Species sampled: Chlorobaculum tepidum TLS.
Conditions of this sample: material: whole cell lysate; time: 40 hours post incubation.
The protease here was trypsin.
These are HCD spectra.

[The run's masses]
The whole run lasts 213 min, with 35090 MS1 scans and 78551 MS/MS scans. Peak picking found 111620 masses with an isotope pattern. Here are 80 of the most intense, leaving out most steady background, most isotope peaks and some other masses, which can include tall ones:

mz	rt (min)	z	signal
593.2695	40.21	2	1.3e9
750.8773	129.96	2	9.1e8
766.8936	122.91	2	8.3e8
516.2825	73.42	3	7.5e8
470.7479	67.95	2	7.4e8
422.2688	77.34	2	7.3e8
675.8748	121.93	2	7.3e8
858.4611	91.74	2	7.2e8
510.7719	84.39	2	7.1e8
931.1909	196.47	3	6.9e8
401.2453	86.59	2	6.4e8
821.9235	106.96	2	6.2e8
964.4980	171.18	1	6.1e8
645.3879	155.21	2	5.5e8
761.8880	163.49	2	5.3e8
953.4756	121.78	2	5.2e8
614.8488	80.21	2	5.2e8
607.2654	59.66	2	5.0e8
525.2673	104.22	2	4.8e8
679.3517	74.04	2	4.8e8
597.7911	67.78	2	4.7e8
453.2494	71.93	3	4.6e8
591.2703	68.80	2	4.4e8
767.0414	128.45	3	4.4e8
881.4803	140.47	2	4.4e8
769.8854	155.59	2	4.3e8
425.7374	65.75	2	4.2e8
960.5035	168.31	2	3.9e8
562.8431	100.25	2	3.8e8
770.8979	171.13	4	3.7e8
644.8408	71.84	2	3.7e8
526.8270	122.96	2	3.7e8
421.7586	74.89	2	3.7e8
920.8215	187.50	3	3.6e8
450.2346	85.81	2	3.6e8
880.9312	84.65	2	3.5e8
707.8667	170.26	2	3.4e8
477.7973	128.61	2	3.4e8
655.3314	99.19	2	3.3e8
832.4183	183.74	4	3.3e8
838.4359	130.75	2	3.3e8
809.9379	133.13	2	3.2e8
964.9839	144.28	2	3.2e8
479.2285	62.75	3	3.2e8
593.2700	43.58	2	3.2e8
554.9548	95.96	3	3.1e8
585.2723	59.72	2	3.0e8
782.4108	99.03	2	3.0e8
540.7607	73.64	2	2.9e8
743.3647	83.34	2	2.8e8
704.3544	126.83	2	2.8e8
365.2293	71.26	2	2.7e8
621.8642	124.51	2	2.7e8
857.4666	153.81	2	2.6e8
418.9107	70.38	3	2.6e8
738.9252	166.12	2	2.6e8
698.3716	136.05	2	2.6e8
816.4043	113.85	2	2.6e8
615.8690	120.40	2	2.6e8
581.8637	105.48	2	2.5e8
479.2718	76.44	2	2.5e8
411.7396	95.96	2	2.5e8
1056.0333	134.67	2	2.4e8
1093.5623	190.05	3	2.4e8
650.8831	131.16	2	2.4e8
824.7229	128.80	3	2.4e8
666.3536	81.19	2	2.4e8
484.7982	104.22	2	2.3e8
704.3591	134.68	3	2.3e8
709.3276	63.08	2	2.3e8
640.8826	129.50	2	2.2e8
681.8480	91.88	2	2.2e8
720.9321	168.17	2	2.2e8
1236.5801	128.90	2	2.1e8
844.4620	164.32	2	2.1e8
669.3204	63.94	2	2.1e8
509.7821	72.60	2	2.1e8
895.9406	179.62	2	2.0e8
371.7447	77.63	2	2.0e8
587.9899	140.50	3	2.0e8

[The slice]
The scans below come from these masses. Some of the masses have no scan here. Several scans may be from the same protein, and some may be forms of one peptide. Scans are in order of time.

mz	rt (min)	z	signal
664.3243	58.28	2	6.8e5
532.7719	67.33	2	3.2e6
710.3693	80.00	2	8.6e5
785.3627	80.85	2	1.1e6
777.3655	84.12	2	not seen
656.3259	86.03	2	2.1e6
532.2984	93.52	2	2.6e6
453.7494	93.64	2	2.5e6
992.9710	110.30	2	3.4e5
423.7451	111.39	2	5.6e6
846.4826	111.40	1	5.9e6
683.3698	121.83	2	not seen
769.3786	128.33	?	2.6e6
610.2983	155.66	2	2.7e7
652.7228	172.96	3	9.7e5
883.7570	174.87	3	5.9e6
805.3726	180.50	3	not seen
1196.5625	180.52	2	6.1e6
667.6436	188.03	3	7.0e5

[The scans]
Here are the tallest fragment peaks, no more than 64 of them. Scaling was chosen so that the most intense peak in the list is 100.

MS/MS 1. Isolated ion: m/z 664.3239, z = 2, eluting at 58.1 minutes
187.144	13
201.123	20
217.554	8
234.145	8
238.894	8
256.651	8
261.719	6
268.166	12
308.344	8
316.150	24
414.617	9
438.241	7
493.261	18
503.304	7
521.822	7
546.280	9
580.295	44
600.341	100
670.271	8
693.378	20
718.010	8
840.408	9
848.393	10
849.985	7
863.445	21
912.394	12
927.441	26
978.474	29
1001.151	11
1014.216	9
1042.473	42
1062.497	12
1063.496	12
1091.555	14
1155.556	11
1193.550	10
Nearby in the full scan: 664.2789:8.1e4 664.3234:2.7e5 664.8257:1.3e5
Peptide call: ATIDSM(+15.99)ISTGTSK
Assignment confidence: 0.99
Fragment assignments: 234.145 [y2+], 493.261 [y5+], 580.295 [y6+], 693.378 [y7+], 840.408 [y8+], 927.441 [y9+], 1042.473 [y10+], 1155.556 [y11+], 863.445 [y9-CH4SO+], 978.474 [y10-CH4SO+], 1091.555 [y11-CH4SO+], 268.166 [b3-H2O+], 316.150 [IDS internal]

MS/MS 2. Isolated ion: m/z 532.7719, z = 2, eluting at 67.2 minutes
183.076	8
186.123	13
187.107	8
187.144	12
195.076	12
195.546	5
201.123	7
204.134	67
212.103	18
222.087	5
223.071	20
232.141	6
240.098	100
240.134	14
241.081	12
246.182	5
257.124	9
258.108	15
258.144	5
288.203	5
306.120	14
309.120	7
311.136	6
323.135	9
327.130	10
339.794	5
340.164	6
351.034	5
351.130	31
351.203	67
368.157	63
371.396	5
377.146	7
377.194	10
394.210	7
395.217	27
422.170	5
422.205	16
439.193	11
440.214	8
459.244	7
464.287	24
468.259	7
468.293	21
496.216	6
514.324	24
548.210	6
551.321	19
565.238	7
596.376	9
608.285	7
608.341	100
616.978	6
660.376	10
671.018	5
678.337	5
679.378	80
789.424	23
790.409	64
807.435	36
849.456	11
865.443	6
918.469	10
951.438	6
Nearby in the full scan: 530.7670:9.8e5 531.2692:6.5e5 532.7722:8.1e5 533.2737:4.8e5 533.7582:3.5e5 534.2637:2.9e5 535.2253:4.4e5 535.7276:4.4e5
Peptide call: EQQAGSLFGK
Assignment confidence: 0.99
Fragment assignments: 204.134 [y2+], 351.203 [y3+], 464.287 [y4+], 551.321 [y5+], 608.341 [y6+], 679.378 [y7+], 807.435 [y8+], 258.108 [b2+], 186.123 [y2-H2O+], 187.107 [y2-NH3+], 789.424 [y8-H2O+], 790.409 [y8-NH3+], 395.217 [y8-H2O++], 918.469 [y9-NH3+], 459.244 [y9-H2O++], 240.098 [b2-H2O+], 241.081 [b2-NH3+], 368.157 [b3-H2O+], 439.193 [b4-H2O+], 496.216 [b5-H2O+], 201.123 [SL internal], 240.134 [GSL-H2O internal], 257.124 [QQ internal], 258.144 [GSL internal]

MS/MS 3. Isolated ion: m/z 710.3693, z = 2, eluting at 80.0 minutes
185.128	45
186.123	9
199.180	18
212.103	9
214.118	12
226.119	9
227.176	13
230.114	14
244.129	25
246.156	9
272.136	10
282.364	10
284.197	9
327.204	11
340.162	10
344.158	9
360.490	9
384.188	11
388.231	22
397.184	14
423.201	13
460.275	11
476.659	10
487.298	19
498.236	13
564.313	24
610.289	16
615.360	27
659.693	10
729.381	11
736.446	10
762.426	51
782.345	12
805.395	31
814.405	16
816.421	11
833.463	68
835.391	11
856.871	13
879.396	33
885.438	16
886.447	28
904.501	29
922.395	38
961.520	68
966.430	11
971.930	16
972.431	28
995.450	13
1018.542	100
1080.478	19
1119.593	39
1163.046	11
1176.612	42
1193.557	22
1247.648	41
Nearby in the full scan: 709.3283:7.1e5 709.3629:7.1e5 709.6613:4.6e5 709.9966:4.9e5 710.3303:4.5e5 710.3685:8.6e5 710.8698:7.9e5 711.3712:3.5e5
Peptide call: TAAGTGGAAFQVVNR
Assignment confidence: 0.99
Fragment assignments: 388.231 [y3+], 487.298 [y4+], 615.360 [y5+], 762.426 [y6+], 833.463 [y7+], 904.501 [y8+], 961.520 [y9+], 1018.542 [y10+], 1119.593 [y11+], 1176.612 [y12+], 1247.648 [y13+], 244.129 [b3+], 272.136 [y2-NH3+], 226.119 [b3-H2O+], 384.188 [b5-H2O+], 498.236 [b7-H2O+], 186.123 [VN-CO internal], 212.103 [AGT-H2O internal], 214.118 [VN internal], 230.114 [AGT internal], 327.204 [QVV internal]
Further peaks fit a co-eluting peptide: IILNSPGDSNYAR (2+), giving 227.176 [b2+], 246.156 [y2+], 782.345 [y7+], 879.396 [y8+], 966.430 [y9+], 1080.478 [y10+], 1193.557 [y11+]

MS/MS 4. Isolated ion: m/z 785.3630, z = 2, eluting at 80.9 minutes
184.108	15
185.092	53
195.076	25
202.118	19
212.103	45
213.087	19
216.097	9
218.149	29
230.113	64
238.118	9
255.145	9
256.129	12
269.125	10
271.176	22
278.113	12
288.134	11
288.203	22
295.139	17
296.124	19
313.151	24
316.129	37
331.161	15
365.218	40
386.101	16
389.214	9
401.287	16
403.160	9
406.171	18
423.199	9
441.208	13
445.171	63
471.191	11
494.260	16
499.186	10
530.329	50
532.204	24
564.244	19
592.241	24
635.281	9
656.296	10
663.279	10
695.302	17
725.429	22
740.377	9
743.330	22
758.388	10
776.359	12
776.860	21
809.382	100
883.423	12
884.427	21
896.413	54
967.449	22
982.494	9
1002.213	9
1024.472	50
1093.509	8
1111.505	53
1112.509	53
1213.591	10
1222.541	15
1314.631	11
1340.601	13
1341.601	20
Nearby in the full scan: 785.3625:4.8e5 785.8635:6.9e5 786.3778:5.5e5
Peptide call: QTTQSGASPW(+31.99)EFAK
Assignment confidence: 0.90
Fragment assignments: 218.149 [y2+], 365.218 [y3+], 494.260 [y4+], 809.382 [y6+], 896.413 [y7+], 967.449 [y8+], 1024.472 [y9+], 1111.505 [y10+], 1340.601 [y12+], 230.113 [b2+], 331.161 [b3+], 695.302 [y5-NH3+], 1222.541 [y11-NH3+], 212.103 [b2-H2O+], 213.087 [b2-NH3+], 313.151 [b3-H2O+], 441.208 [b4-H2O+], 656.296 [b7-H2O+], 743.330 [b8-H2O+], 202.118 [a2+], 776.359 [p-H2O++], 185.092 [SP internal], 216.097 [QS internal], 238.118 [ASP-H2O internal], 256.129 [ASP internal], 288.134 [PW(+31.99)-CO internal], 316.129 [PW(+31.99) internal], 403.160 [SPW(+31.99) internal], 445.171 [PW(+31.99)E internal], 532.204 [SPW(+31.99)E internal], 592.241 [PW(+31.99)EF internal], 663.279 [PW(+31.99)EFA internal], 776.860 [p-H2O++ M+1], 1112.509 [y10+ M+1], 1341.601 [y12+ M+1]

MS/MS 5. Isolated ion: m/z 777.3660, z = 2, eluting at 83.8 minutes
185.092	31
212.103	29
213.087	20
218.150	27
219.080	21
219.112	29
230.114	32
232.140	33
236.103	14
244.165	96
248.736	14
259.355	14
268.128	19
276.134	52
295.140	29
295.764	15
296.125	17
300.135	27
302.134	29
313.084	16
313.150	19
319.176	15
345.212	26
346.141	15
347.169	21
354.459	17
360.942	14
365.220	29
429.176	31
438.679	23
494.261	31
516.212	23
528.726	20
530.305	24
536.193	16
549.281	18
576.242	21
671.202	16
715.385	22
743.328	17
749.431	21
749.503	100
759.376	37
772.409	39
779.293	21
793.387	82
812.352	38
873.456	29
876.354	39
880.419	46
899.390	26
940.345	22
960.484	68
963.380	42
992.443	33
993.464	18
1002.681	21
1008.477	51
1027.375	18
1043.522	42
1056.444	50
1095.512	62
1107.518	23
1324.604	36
Against scan 4, the neutral mass is about 15.99 Da lighter. Recurring here: that scan's b2+, y2+, y3+ and y4+. Shifted by that mass: scan 4's y6+ to 793.387, y7+ to 880.419, y9+ to 1008.477, y10+ to 1095.512, y12+ to 1324.604.
Peptide call: QTTQSGASPW(+15.99)EFAK
Assignment confidence: 0.70
Could also be: none of these (0.30)
Fragment assignments: 218.150 [y2+], 365.220 [y3+], 494.261 [y4+], 793.387 [y6+], 880.419 [y7+], 1008.477 [y9+], 1095.512 [y10+], 1324.604 [y12+], 230.114 [b2+], 212.103 [b2-H2O+], 213.087 [b2-NH3+], 313.150 [b3-H2O+], 743.328 [b8-H2O+], 429.176 [PW(+15.99)E internal], 516.212 [SPW(+15.99)E internal], 576.242 [PW(+15.99)EF internal]

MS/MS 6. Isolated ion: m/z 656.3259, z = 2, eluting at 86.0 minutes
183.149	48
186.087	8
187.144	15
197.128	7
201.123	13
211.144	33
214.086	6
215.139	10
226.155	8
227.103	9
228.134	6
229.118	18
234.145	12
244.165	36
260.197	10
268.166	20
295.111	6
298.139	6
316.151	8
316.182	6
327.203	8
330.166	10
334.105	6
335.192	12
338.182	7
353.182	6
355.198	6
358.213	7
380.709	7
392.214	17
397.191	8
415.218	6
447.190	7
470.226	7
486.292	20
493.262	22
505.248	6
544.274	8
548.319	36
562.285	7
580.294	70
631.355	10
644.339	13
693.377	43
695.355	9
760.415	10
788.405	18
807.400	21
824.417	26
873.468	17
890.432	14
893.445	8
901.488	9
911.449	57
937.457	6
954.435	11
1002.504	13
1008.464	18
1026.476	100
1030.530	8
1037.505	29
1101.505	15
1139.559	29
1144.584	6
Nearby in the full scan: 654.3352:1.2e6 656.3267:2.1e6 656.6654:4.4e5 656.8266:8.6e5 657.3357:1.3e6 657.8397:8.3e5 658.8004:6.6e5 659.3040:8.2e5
Compared with scan 1, this peptide measures about 16.00 Da lighter. Shared peaks include that scan's y2+, y5+, y6+ and y7+. Moved by the same mass: that scan's y8+ to 824.417, y9+ to 911.449, y10+ to 1026.476, y11+ to 1139.559.
Peptide call: ATIDSMISTGTSK
Assignment confidence: 0.99
Fragment assignments: 234.145 [y2+], 335.192 [y3+], 392.214 [y4+], 493.262 [y5+], 580.294 [y6+], 693.377 [y7+], 824.417 [y8+], 911.449 [y9+], 1026.476 [y10+], 1139.559 [y11+], 562.285 [y6-H2O+], 893.445 [y9-H2O+], 1008.464 [y10-H2O+], 268.166 [b3-H2O+], 470.226 [b5-H2O+], 187.144 [TI-CO internal], 197.128 [TI-H2O internal], 201.123 [IS internal], 215.139 [TI internal], 229.118 [ID internal], 298.139 [IDS-H2O internal], 316.151 [IDS internal], 330.166 [TID internal], 334.105 [DSM internal], 447.190 [IDSM internal]
Further peaks fit a co-eluting peptide: SGYQRPVIEGGQM(+15.99)PIYR (3+), giving 338.182 [y2+], 548.319 [y4+], 695.355 [y5+], 788.405 [b7+], 901.488 [b8+], 937.457 [y8+], 1030.530 [b9+]

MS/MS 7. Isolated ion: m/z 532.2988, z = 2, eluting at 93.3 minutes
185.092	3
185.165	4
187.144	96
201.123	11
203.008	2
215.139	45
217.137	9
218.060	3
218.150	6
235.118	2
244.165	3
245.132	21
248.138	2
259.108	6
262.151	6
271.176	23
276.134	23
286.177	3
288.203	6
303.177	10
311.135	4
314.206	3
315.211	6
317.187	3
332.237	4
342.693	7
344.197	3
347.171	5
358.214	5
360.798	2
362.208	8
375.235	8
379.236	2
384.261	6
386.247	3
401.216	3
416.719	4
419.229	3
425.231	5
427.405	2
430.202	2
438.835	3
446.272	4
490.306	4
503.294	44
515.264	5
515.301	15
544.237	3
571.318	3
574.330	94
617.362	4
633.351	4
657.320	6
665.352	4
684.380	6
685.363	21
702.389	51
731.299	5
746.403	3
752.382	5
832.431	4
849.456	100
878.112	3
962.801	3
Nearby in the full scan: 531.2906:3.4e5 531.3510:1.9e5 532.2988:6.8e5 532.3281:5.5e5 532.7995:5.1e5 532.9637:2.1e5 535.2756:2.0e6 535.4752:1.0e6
Peptide call: TLFQAGAISR
Assignment confidence: 0.99
Fragment assignments: 262.151 [y2+], 375.235 [y3+], 446.272 [y4+], 503.294 [y5+], 574.330 [y6+], 702.389 [y7+], 849.456 [y8+], 425.231 [y8++], 215.139 [b2+], 362.208 [b3+], 684.380 [y7-H2O+], 685.363 [y7-NH3+], 342.693 [y7-H2O++], 832.431 [y8-NH3+], 416.719 [y8-NH3++], 344.197 [b3-H2O+], 187.144 [a2+], 201.123 [IS internal], 248.138 [FQ-CO internal], 276.134 [FQ internal], 347.171 [FQA internal]

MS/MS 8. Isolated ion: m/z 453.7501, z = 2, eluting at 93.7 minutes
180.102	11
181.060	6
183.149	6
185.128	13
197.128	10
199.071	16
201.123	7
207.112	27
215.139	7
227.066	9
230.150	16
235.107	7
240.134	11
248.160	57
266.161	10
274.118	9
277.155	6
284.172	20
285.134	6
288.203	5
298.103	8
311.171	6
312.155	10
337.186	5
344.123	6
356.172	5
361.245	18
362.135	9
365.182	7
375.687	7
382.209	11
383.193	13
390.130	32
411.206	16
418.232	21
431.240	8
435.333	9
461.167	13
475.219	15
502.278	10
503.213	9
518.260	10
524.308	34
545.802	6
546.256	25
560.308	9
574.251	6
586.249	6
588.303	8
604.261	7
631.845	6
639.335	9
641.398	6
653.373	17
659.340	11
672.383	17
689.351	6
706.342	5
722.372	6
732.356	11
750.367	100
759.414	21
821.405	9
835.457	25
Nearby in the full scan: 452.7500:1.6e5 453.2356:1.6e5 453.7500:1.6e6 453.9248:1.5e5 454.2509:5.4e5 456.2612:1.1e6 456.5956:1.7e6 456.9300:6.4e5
Peptide call: ALT(-18.01)DYLTK
Assignment confidence: 0.85
Could also be: none of these (0.15)
Fragment assignments: 248.160 [y2+], 361.245 [y3+], 524.308 [y4+], 639.335 [y5+], 722.372 [y6+], 835.457 [y7+], 418.232 [y7++], 185.128 [b2+], 383.193 [b4+], 546.256 [b5+], 659.340 [b6+], 230.150 [y2-H2O+], 365.182 [b4-H2O+], 518.260 [a5+], 312.155 [LT(-18.01)D internal], 344.123 [T(-18.01)DY-H2O internal], 362.135 [T(-18.01)DY internal], 475.219 [LT(-18.01)DY internal]

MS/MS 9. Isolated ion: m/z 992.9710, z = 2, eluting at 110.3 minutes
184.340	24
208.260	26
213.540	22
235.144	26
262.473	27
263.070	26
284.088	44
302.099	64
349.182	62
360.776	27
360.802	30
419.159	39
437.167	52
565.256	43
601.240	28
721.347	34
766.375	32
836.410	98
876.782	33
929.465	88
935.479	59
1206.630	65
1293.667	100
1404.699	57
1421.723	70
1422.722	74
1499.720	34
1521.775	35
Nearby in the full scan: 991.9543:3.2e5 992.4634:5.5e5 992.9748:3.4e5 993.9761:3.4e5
Peptide call: EGDYVQSGTLVATVTDSSR
Assignment confidence: 0.90
Fragment assignments: 349.182 [y3+], 565.256 [y5+], 836.410 [y8+], 935.479 [y9+], 1206.630 [y12+], 1293.667 [y13+], 1421.723 [y14+], 302.099 [b3+], 1404.699 [y14-NH3+], 284.088 [b3-H2O+], 1422.722 [y14+ M+1]

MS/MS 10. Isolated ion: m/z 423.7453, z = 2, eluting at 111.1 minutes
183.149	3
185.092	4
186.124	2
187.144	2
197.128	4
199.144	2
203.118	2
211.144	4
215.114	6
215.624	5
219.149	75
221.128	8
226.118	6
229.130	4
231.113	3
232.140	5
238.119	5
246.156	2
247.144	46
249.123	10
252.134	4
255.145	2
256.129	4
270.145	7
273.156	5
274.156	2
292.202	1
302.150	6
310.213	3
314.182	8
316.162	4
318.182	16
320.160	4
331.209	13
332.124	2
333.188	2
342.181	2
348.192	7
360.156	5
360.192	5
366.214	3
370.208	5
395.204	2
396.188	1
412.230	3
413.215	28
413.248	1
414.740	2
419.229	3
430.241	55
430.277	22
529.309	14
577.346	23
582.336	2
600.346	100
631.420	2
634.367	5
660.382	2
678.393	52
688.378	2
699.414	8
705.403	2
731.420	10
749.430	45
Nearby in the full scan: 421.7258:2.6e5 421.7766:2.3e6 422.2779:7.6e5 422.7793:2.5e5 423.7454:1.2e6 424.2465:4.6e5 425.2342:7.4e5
Peptide call: FVAVPSAR
Assignment confidence: 0.99
Fragment assignments: 246.156 [y2+], 333.188 [y3+], 430.241 [y4+], 215.624 [y4++], 529.309 [y5+], 600.346 [y6+], 699.414 [y7+], 247.144 [b2+], 318.182 [b3+], 316.162 [y3-NH3+], 412.230 [y4-H2O+], 413.215 [y4-NH3+], 582.336 [y6-H2O+], 219.149 [a2+], 414.740 [p-H2O++], 185.092 [PS internal], 197.128 [VP internal], 238.119 [PSA-H2O internal], 256.129 [PSA internal]

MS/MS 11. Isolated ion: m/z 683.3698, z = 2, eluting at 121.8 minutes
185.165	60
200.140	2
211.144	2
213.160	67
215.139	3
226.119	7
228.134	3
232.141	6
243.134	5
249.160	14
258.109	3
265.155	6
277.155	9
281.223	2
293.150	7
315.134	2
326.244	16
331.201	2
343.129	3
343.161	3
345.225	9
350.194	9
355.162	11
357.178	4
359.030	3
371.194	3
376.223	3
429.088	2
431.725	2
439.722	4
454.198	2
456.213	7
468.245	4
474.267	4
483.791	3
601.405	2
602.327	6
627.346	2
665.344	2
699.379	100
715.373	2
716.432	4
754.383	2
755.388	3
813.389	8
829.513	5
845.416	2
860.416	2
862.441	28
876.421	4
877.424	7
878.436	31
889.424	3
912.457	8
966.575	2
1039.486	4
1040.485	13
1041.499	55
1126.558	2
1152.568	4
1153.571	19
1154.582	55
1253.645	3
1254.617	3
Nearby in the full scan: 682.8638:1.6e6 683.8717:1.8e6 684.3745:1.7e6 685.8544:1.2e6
Peptide call: VINM(+15.99)GSKGRLM(+15.99)K
Assignment confidence: 0.60
Could also be: none of these (0.40)
Fragment assignments: 1153.571 [y10+], 213.160 [b2+], 185.165 [a2+]

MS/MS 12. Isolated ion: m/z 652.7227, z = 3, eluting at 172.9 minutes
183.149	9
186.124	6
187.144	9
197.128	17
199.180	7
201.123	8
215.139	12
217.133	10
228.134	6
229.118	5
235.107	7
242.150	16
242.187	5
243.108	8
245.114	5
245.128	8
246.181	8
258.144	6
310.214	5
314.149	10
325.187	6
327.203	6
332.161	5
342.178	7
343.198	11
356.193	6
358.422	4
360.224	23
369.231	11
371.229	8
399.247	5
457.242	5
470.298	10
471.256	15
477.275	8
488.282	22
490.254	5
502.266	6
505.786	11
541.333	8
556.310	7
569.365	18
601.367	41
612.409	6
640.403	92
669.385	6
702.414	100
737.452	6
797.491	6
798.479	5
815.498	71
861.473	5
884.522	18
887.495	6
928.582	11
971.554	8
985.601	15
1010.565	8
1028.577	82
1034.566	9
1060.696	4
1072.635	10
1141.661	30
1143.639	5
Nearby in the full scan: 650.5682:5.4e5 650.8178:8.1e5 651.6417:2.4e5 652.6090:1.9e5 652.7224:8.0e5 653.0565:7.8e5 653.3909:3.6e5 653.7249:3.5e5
Peptide call: KLEVVAPFSGILTLQNVK
Assignment confidence: 0.99
Fragment assignments: 246.181 [y2+], 360.224 [y3+], 488.282 [y4+], 601.367 [y5+], 702.414 [y6+], 815.498 [y7+], 928.582 [y8+], 985.601 [y9+], 1072.635 [y10+], 242.187 [b2+], 371.229 [b3+], 470.298 [b4+], 569.365 [b5+], 640.403 [b6+], 737.452 [b7+], 369.231 [b7++], 884.522 [b8+], 971.554 [b9+], 1028.577 [b10+], 1141.661 [b11+], 343.198 [y3-NH3+], 471.256 [y4-NH3+], 797.491 [y7-H2O+], 399.247 [y7-H2O++], 477.275 [b9-H2O++], 1010.565 [b10-H2O+], 505.786 [b10-H2O++], 612.409 [a6+], 187.144 [LT-CO internal], 197.128 [LT-H2O internal], 201.123 [EV-CO internal], 215.139 [LT internal], 217.133 [PF-CO internal], 229.118 [EV internal], 235.107 [FS internal], 242.150 [LQ internal], 243.108 [QN internal], 245.128 [PF internal], 258.144 [SGI internal], 314.149 [PFS-H2O internal], 332.161 [PFS internal], 342.178 [QNV internal], 356.193 [LQN internal], 457.242 [TLQN internal], 502.266 [PFSGI internal]

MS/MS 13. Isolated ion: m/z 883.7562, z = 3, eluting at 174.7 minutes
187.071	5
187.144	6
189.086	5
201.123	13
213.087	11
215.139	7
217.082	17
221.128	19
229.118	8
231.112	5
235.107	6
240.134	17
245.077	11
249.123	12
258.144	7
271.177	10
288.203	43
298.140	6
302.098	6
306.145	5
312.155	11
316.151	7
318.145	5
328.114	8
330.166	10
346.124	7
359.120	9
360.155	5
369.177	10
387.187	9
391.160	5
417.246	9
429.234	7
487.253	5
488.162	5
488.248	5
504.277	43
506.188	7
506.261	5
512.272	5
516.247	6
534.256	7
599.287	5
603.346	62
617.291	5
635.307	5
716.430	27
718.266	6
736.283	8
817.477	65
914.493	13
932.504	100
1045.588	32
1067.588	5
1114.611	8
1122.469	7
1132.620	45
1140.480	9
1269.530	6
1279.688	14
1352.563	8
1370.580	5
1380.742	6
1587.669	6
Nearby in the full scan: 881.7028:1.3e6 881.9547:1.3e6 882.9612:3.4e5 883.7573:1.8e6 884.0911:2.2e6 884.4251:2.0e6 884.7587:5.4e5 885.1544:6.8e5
Peptide call: EKEFTFGGEDETFSIDTLVSEIR
Assignment confidence: 0.99
Fragment assignments: 288.203 [y2+], 417.246 [y3+], 504.277 [y4+], 603.346 [y5+], 716.430 [y6+], 817.477 [y7+], 932.504 [y8+], 1045.588 [y9+], 1132.620 [y10+], 1279.688 [y11+], 1380.742 [y12+], 258.144 [b2+], 387.187 [b3+], 534.256 [b4+], 635.307 [b5+], 1140.480 [b10+], 1269.530 [b11+], 1370.580 [b12+], 271.177 [y2-NH3+], 487.253 [y4-NH3+], 914.493 [y8-H2O+], 1114.611 [y10-H2O+], 240.134 [b2-H2O+], 369.177 [b3-H2O+], 516.247 [b4-H2O+], 617.291 [b5-H2O+], 1122.469 [b10-H2O+], 1352.563 [b12-H2O+], 506.261 [a4+], 187.071 [GE internal], 187.144 [TL-CO internal], 189.086 [DT-CO internal], 201.123 [SI internal], 215.139 [TL internal], 217.082 [DT internal], 221.128 [FT-CO internal], 229.118 [ID internal], 231.112 [FT-H2O internal], 235.107 [FS internal], 245.077 [ED internal], 249.123 [FT internal], 298.140 [SID-H2O internal], 302.098 [GED internal], 306.145 [TFG internal], 312.155 [IDT-H2O internal], 316.151 [SID internal], 328.114 [DET-H2O internal], 330.166 [IDT internal], 346.124 [DET internal], 359.120 [GGED internal], 391.160 [FGGE internal], 429.234 [DTLV internal]

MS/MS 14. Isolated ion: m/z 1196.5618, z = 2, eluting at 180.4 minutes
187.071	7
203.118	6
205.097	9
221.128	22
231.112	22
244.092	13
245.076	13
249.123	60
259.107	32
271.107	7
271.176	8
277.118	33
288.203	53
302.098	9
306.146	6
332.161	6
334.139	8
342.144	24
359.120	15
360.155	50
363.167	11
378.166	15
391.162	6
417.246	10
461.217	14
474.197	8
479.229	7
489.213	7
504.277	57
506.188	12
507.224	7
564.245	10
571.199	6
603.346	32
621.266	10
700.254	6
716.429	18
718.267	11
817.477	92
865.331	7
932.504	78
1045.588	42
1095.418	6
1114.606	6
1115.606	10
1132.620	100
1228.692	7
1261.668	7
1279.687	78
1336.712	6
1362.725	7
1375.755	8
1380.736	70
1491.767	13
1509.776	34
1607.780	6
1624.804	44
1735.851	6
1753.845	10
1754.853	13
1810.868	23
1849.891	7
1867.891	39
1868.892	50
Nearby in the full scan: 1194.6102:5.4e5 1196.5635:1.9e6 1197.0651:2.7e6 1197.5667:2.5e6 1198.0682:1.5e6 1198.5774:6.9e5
Relative to scan 13, the neutral mass is about 257.14 Da lighter. Recurring here: that scan's y5+, y6+, y7+, y8+, y9+, y10+, y11+ and y12+. Moved by the same mass: that scan's b4+ to 277.118 (b2+ here), b5+ to 378.166 (b3+ here).
Peptide call: EFTFGGEDETFSIDTLVSEIR
Assignment confidence: 0.99
Fragment assignments: 288.203 [y2+], 417.246 [y3+], 504.277 [y4+], 603.346 [y5+], 716.429 [y6+], 817.477 [y7+], 932.504 [y8+], 1045.588 [y9+], 1132.620 [y10+], 1279.687 [y11+], 1380.736 [y12+], 1509.776 [y13+], 1624.804 [y14+], 1753.845 [y15+], 1810.868 [y16+], 1867.891 [y17+], 277.118 [b2+], 378.166 [b3+], 271.176 [y2-NH3+], 1114.606 [y10-H2O+], 1261.668 [y11-H2O+], 1362.725 [y12-H2O+], 1491.767 [y13-H2O+], 1607.780 [y14-NH3+], 1735.851 [y15-H2O+], 1849.891 [y17-H2O+], 259.107 [b2-H2O+], 360.155 [b3-H2O+], 507.224 [b4-H2O+], 564.245 [b5-H2O+], 621.266 [b6-H2O+], 865.331 [b8-H2O+], 1095.418 [b10-H2O+], 249.123 [a2+], 187.071 [GE internal], 205.097 [FG internal], 244.092 [GGE internal], 245.076 [ED internal], 302.098 [GED internal], 306.146 [TFG internal], 359.120 [GGED internal], 363.167 [TFGG internal], 391.162 [FGGE internal], 1754.853 [y15+ M+1], 1868.892 [y17+ M+1]

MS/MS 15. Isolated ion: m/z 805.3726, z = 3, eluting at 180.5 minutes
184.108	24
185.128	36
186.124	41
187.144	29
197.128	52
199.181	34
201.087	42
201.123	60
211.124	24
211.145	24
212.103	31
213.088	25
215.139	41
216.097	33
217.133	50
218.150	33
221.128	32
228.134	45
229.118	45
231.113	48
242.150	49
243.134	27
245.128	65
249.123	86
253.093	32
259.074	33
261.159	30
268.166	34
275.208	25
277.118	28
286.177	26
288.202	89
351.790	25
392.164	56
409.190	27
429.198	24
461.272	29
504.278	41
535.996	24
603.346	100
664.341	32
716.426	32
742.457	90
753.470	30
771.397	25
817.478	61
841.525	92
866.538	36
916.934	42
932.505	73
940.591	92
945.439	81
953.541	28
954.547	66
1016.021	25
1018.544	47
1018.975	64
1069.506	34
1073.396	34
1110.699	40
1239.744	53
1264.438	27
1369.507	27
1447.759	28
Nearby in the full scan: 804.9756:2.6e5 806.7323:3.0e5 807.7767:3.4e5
Compared with scan 14, the neutral mass is about 21.99 Da heavier. Recurring here: scan 14's b2+, y2+, y4+, y5+, y6+, y7+ and y8+.
Peptide call: EFTFGGEDETFSIDTLVSEIR + a sodium ion in place of a proton (+21.982 Da) (site open)
Assignment confidence: 0.90
Fragment assignments: 288.202 [y2+], 504.278 [y4+], 603.346 [y5+], 716.426 [y6+], 817.478 [y7+], 932.505 [y8+], 916.934 [y16++], 945.439 [y17++], 1018.975 [y18++], 1069.506 [y19++], 277.118 [b2+], 1369.507 [b12+], 249.123 [a2+]

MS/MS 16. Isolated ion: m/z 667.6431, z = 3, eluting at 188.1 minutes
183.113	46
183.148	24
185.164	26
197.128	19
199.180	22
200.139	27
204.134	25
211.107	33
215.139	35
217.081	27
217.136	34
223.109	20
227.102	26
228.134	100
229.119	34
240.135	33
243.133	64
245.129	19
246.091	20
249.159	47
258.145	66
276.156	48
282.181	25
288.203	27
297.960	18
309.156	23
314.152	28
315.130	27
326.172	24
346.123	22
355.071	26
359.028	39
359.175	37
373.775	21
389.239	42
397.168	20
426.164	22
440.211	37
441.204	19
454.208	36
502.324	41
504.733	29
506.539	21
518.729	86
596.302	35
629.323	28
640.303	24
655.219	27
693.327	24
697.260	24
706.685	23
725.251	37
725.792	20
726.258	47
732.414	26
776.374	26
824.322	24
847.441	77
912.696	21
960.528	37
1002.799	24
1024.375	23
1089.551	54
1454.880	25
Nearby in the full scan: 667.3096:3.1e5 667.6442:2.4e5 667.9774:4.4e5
Peptide call: no peptide assigned

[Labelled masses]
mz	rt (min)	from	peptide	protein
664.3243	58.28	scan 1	ATIDSM(+15.99)ISTGTSK	Anti-anti-sigma factor, putative (Q8KDS3)
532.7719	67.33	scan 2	EQQAGSLFGK	CRISPR-associated protein, CT1975 family (Q8KB23)
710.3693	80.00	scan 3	TAAGTGGAAFQVVNR	DUF4276 family protein (Q8KDY4)
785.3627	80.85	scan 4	QTTQSGASPW(+31.99)EFAK	CRISPR-associated protein, CT1975 family (Q8KB23)
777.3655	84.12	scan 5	QTTQSGASPW(+15.99)EFAK (uncertain)	CRISPR-associated protein, CT1975 family (Q8KB23), if the peptide is right
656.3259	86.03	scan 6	ATIDSMISTGTSK	Anti-anti-sigma factor, putative (Q8KDS3)
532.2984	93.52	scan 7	TLFQAGAISR	Membrane fusion protein, putative (Q8KF67)
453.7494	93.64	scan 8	ALT(-18.01)DYLTK	CRISPR-associated protein, CT1975 family (Q8KB23)
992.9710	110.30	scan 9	EGDYVQSGTLVATVTDSSR	Membrane fusion protein, putative (Q8KF67)
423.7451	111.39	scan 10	FVAVPSAR	CRISPR-associated protein, CT1975 family (Q8KB23)
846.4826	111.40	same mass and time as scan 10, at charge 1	FVAVPSAR	CRISPR-associated protein, CT1975 family (Q8KB23)
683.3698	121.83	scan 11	VINM(+15.99)GSKGRLM(+15.99)K (uncertain)	DUF4276 family protein (Q8KDY4), if the peptide is right
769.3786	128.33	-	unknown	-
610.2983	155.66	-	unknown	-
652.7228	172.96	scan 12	KLEVVAPFSGILTLQNVK	Membrane fusion protein, putative (Q8KF67)
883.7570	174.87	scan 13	EKEFTFGGEDETFSIDTLVSEIR	CRISPR-associated protein, CT1975 family (Q8KB23)
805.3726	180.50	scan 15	EFTFGGEDETFSIDTLVSEIR plus a sodium ion in place of a proton (+21.982 Da), site not determined	CRISPR-associated protein, CT1975 family (Q8KB23)
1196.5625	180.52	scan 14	EFTFGGEDETFSIDTLVSEIR	CRISPR-associated protein, CT1975 family (Q8KB23)
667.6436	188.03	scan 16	unknown	-

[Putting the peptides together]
- Scans 2, 4, 8, 10, 13, 14 and 15: 6 peptides of CRISPR-associated protein, CT1975 family (CT1975, Q8KB23). These scans cover residues 247-268, 300-307 and 309-341 of its 348 residues. Scan 5 may belong here too.
- Scans 7, 9 and 12: 3 peptides of Membrane fusion protein, putative (CT0464, Q8KF67). These scans cover residues 126-135 and 168-204 of its 363 residues.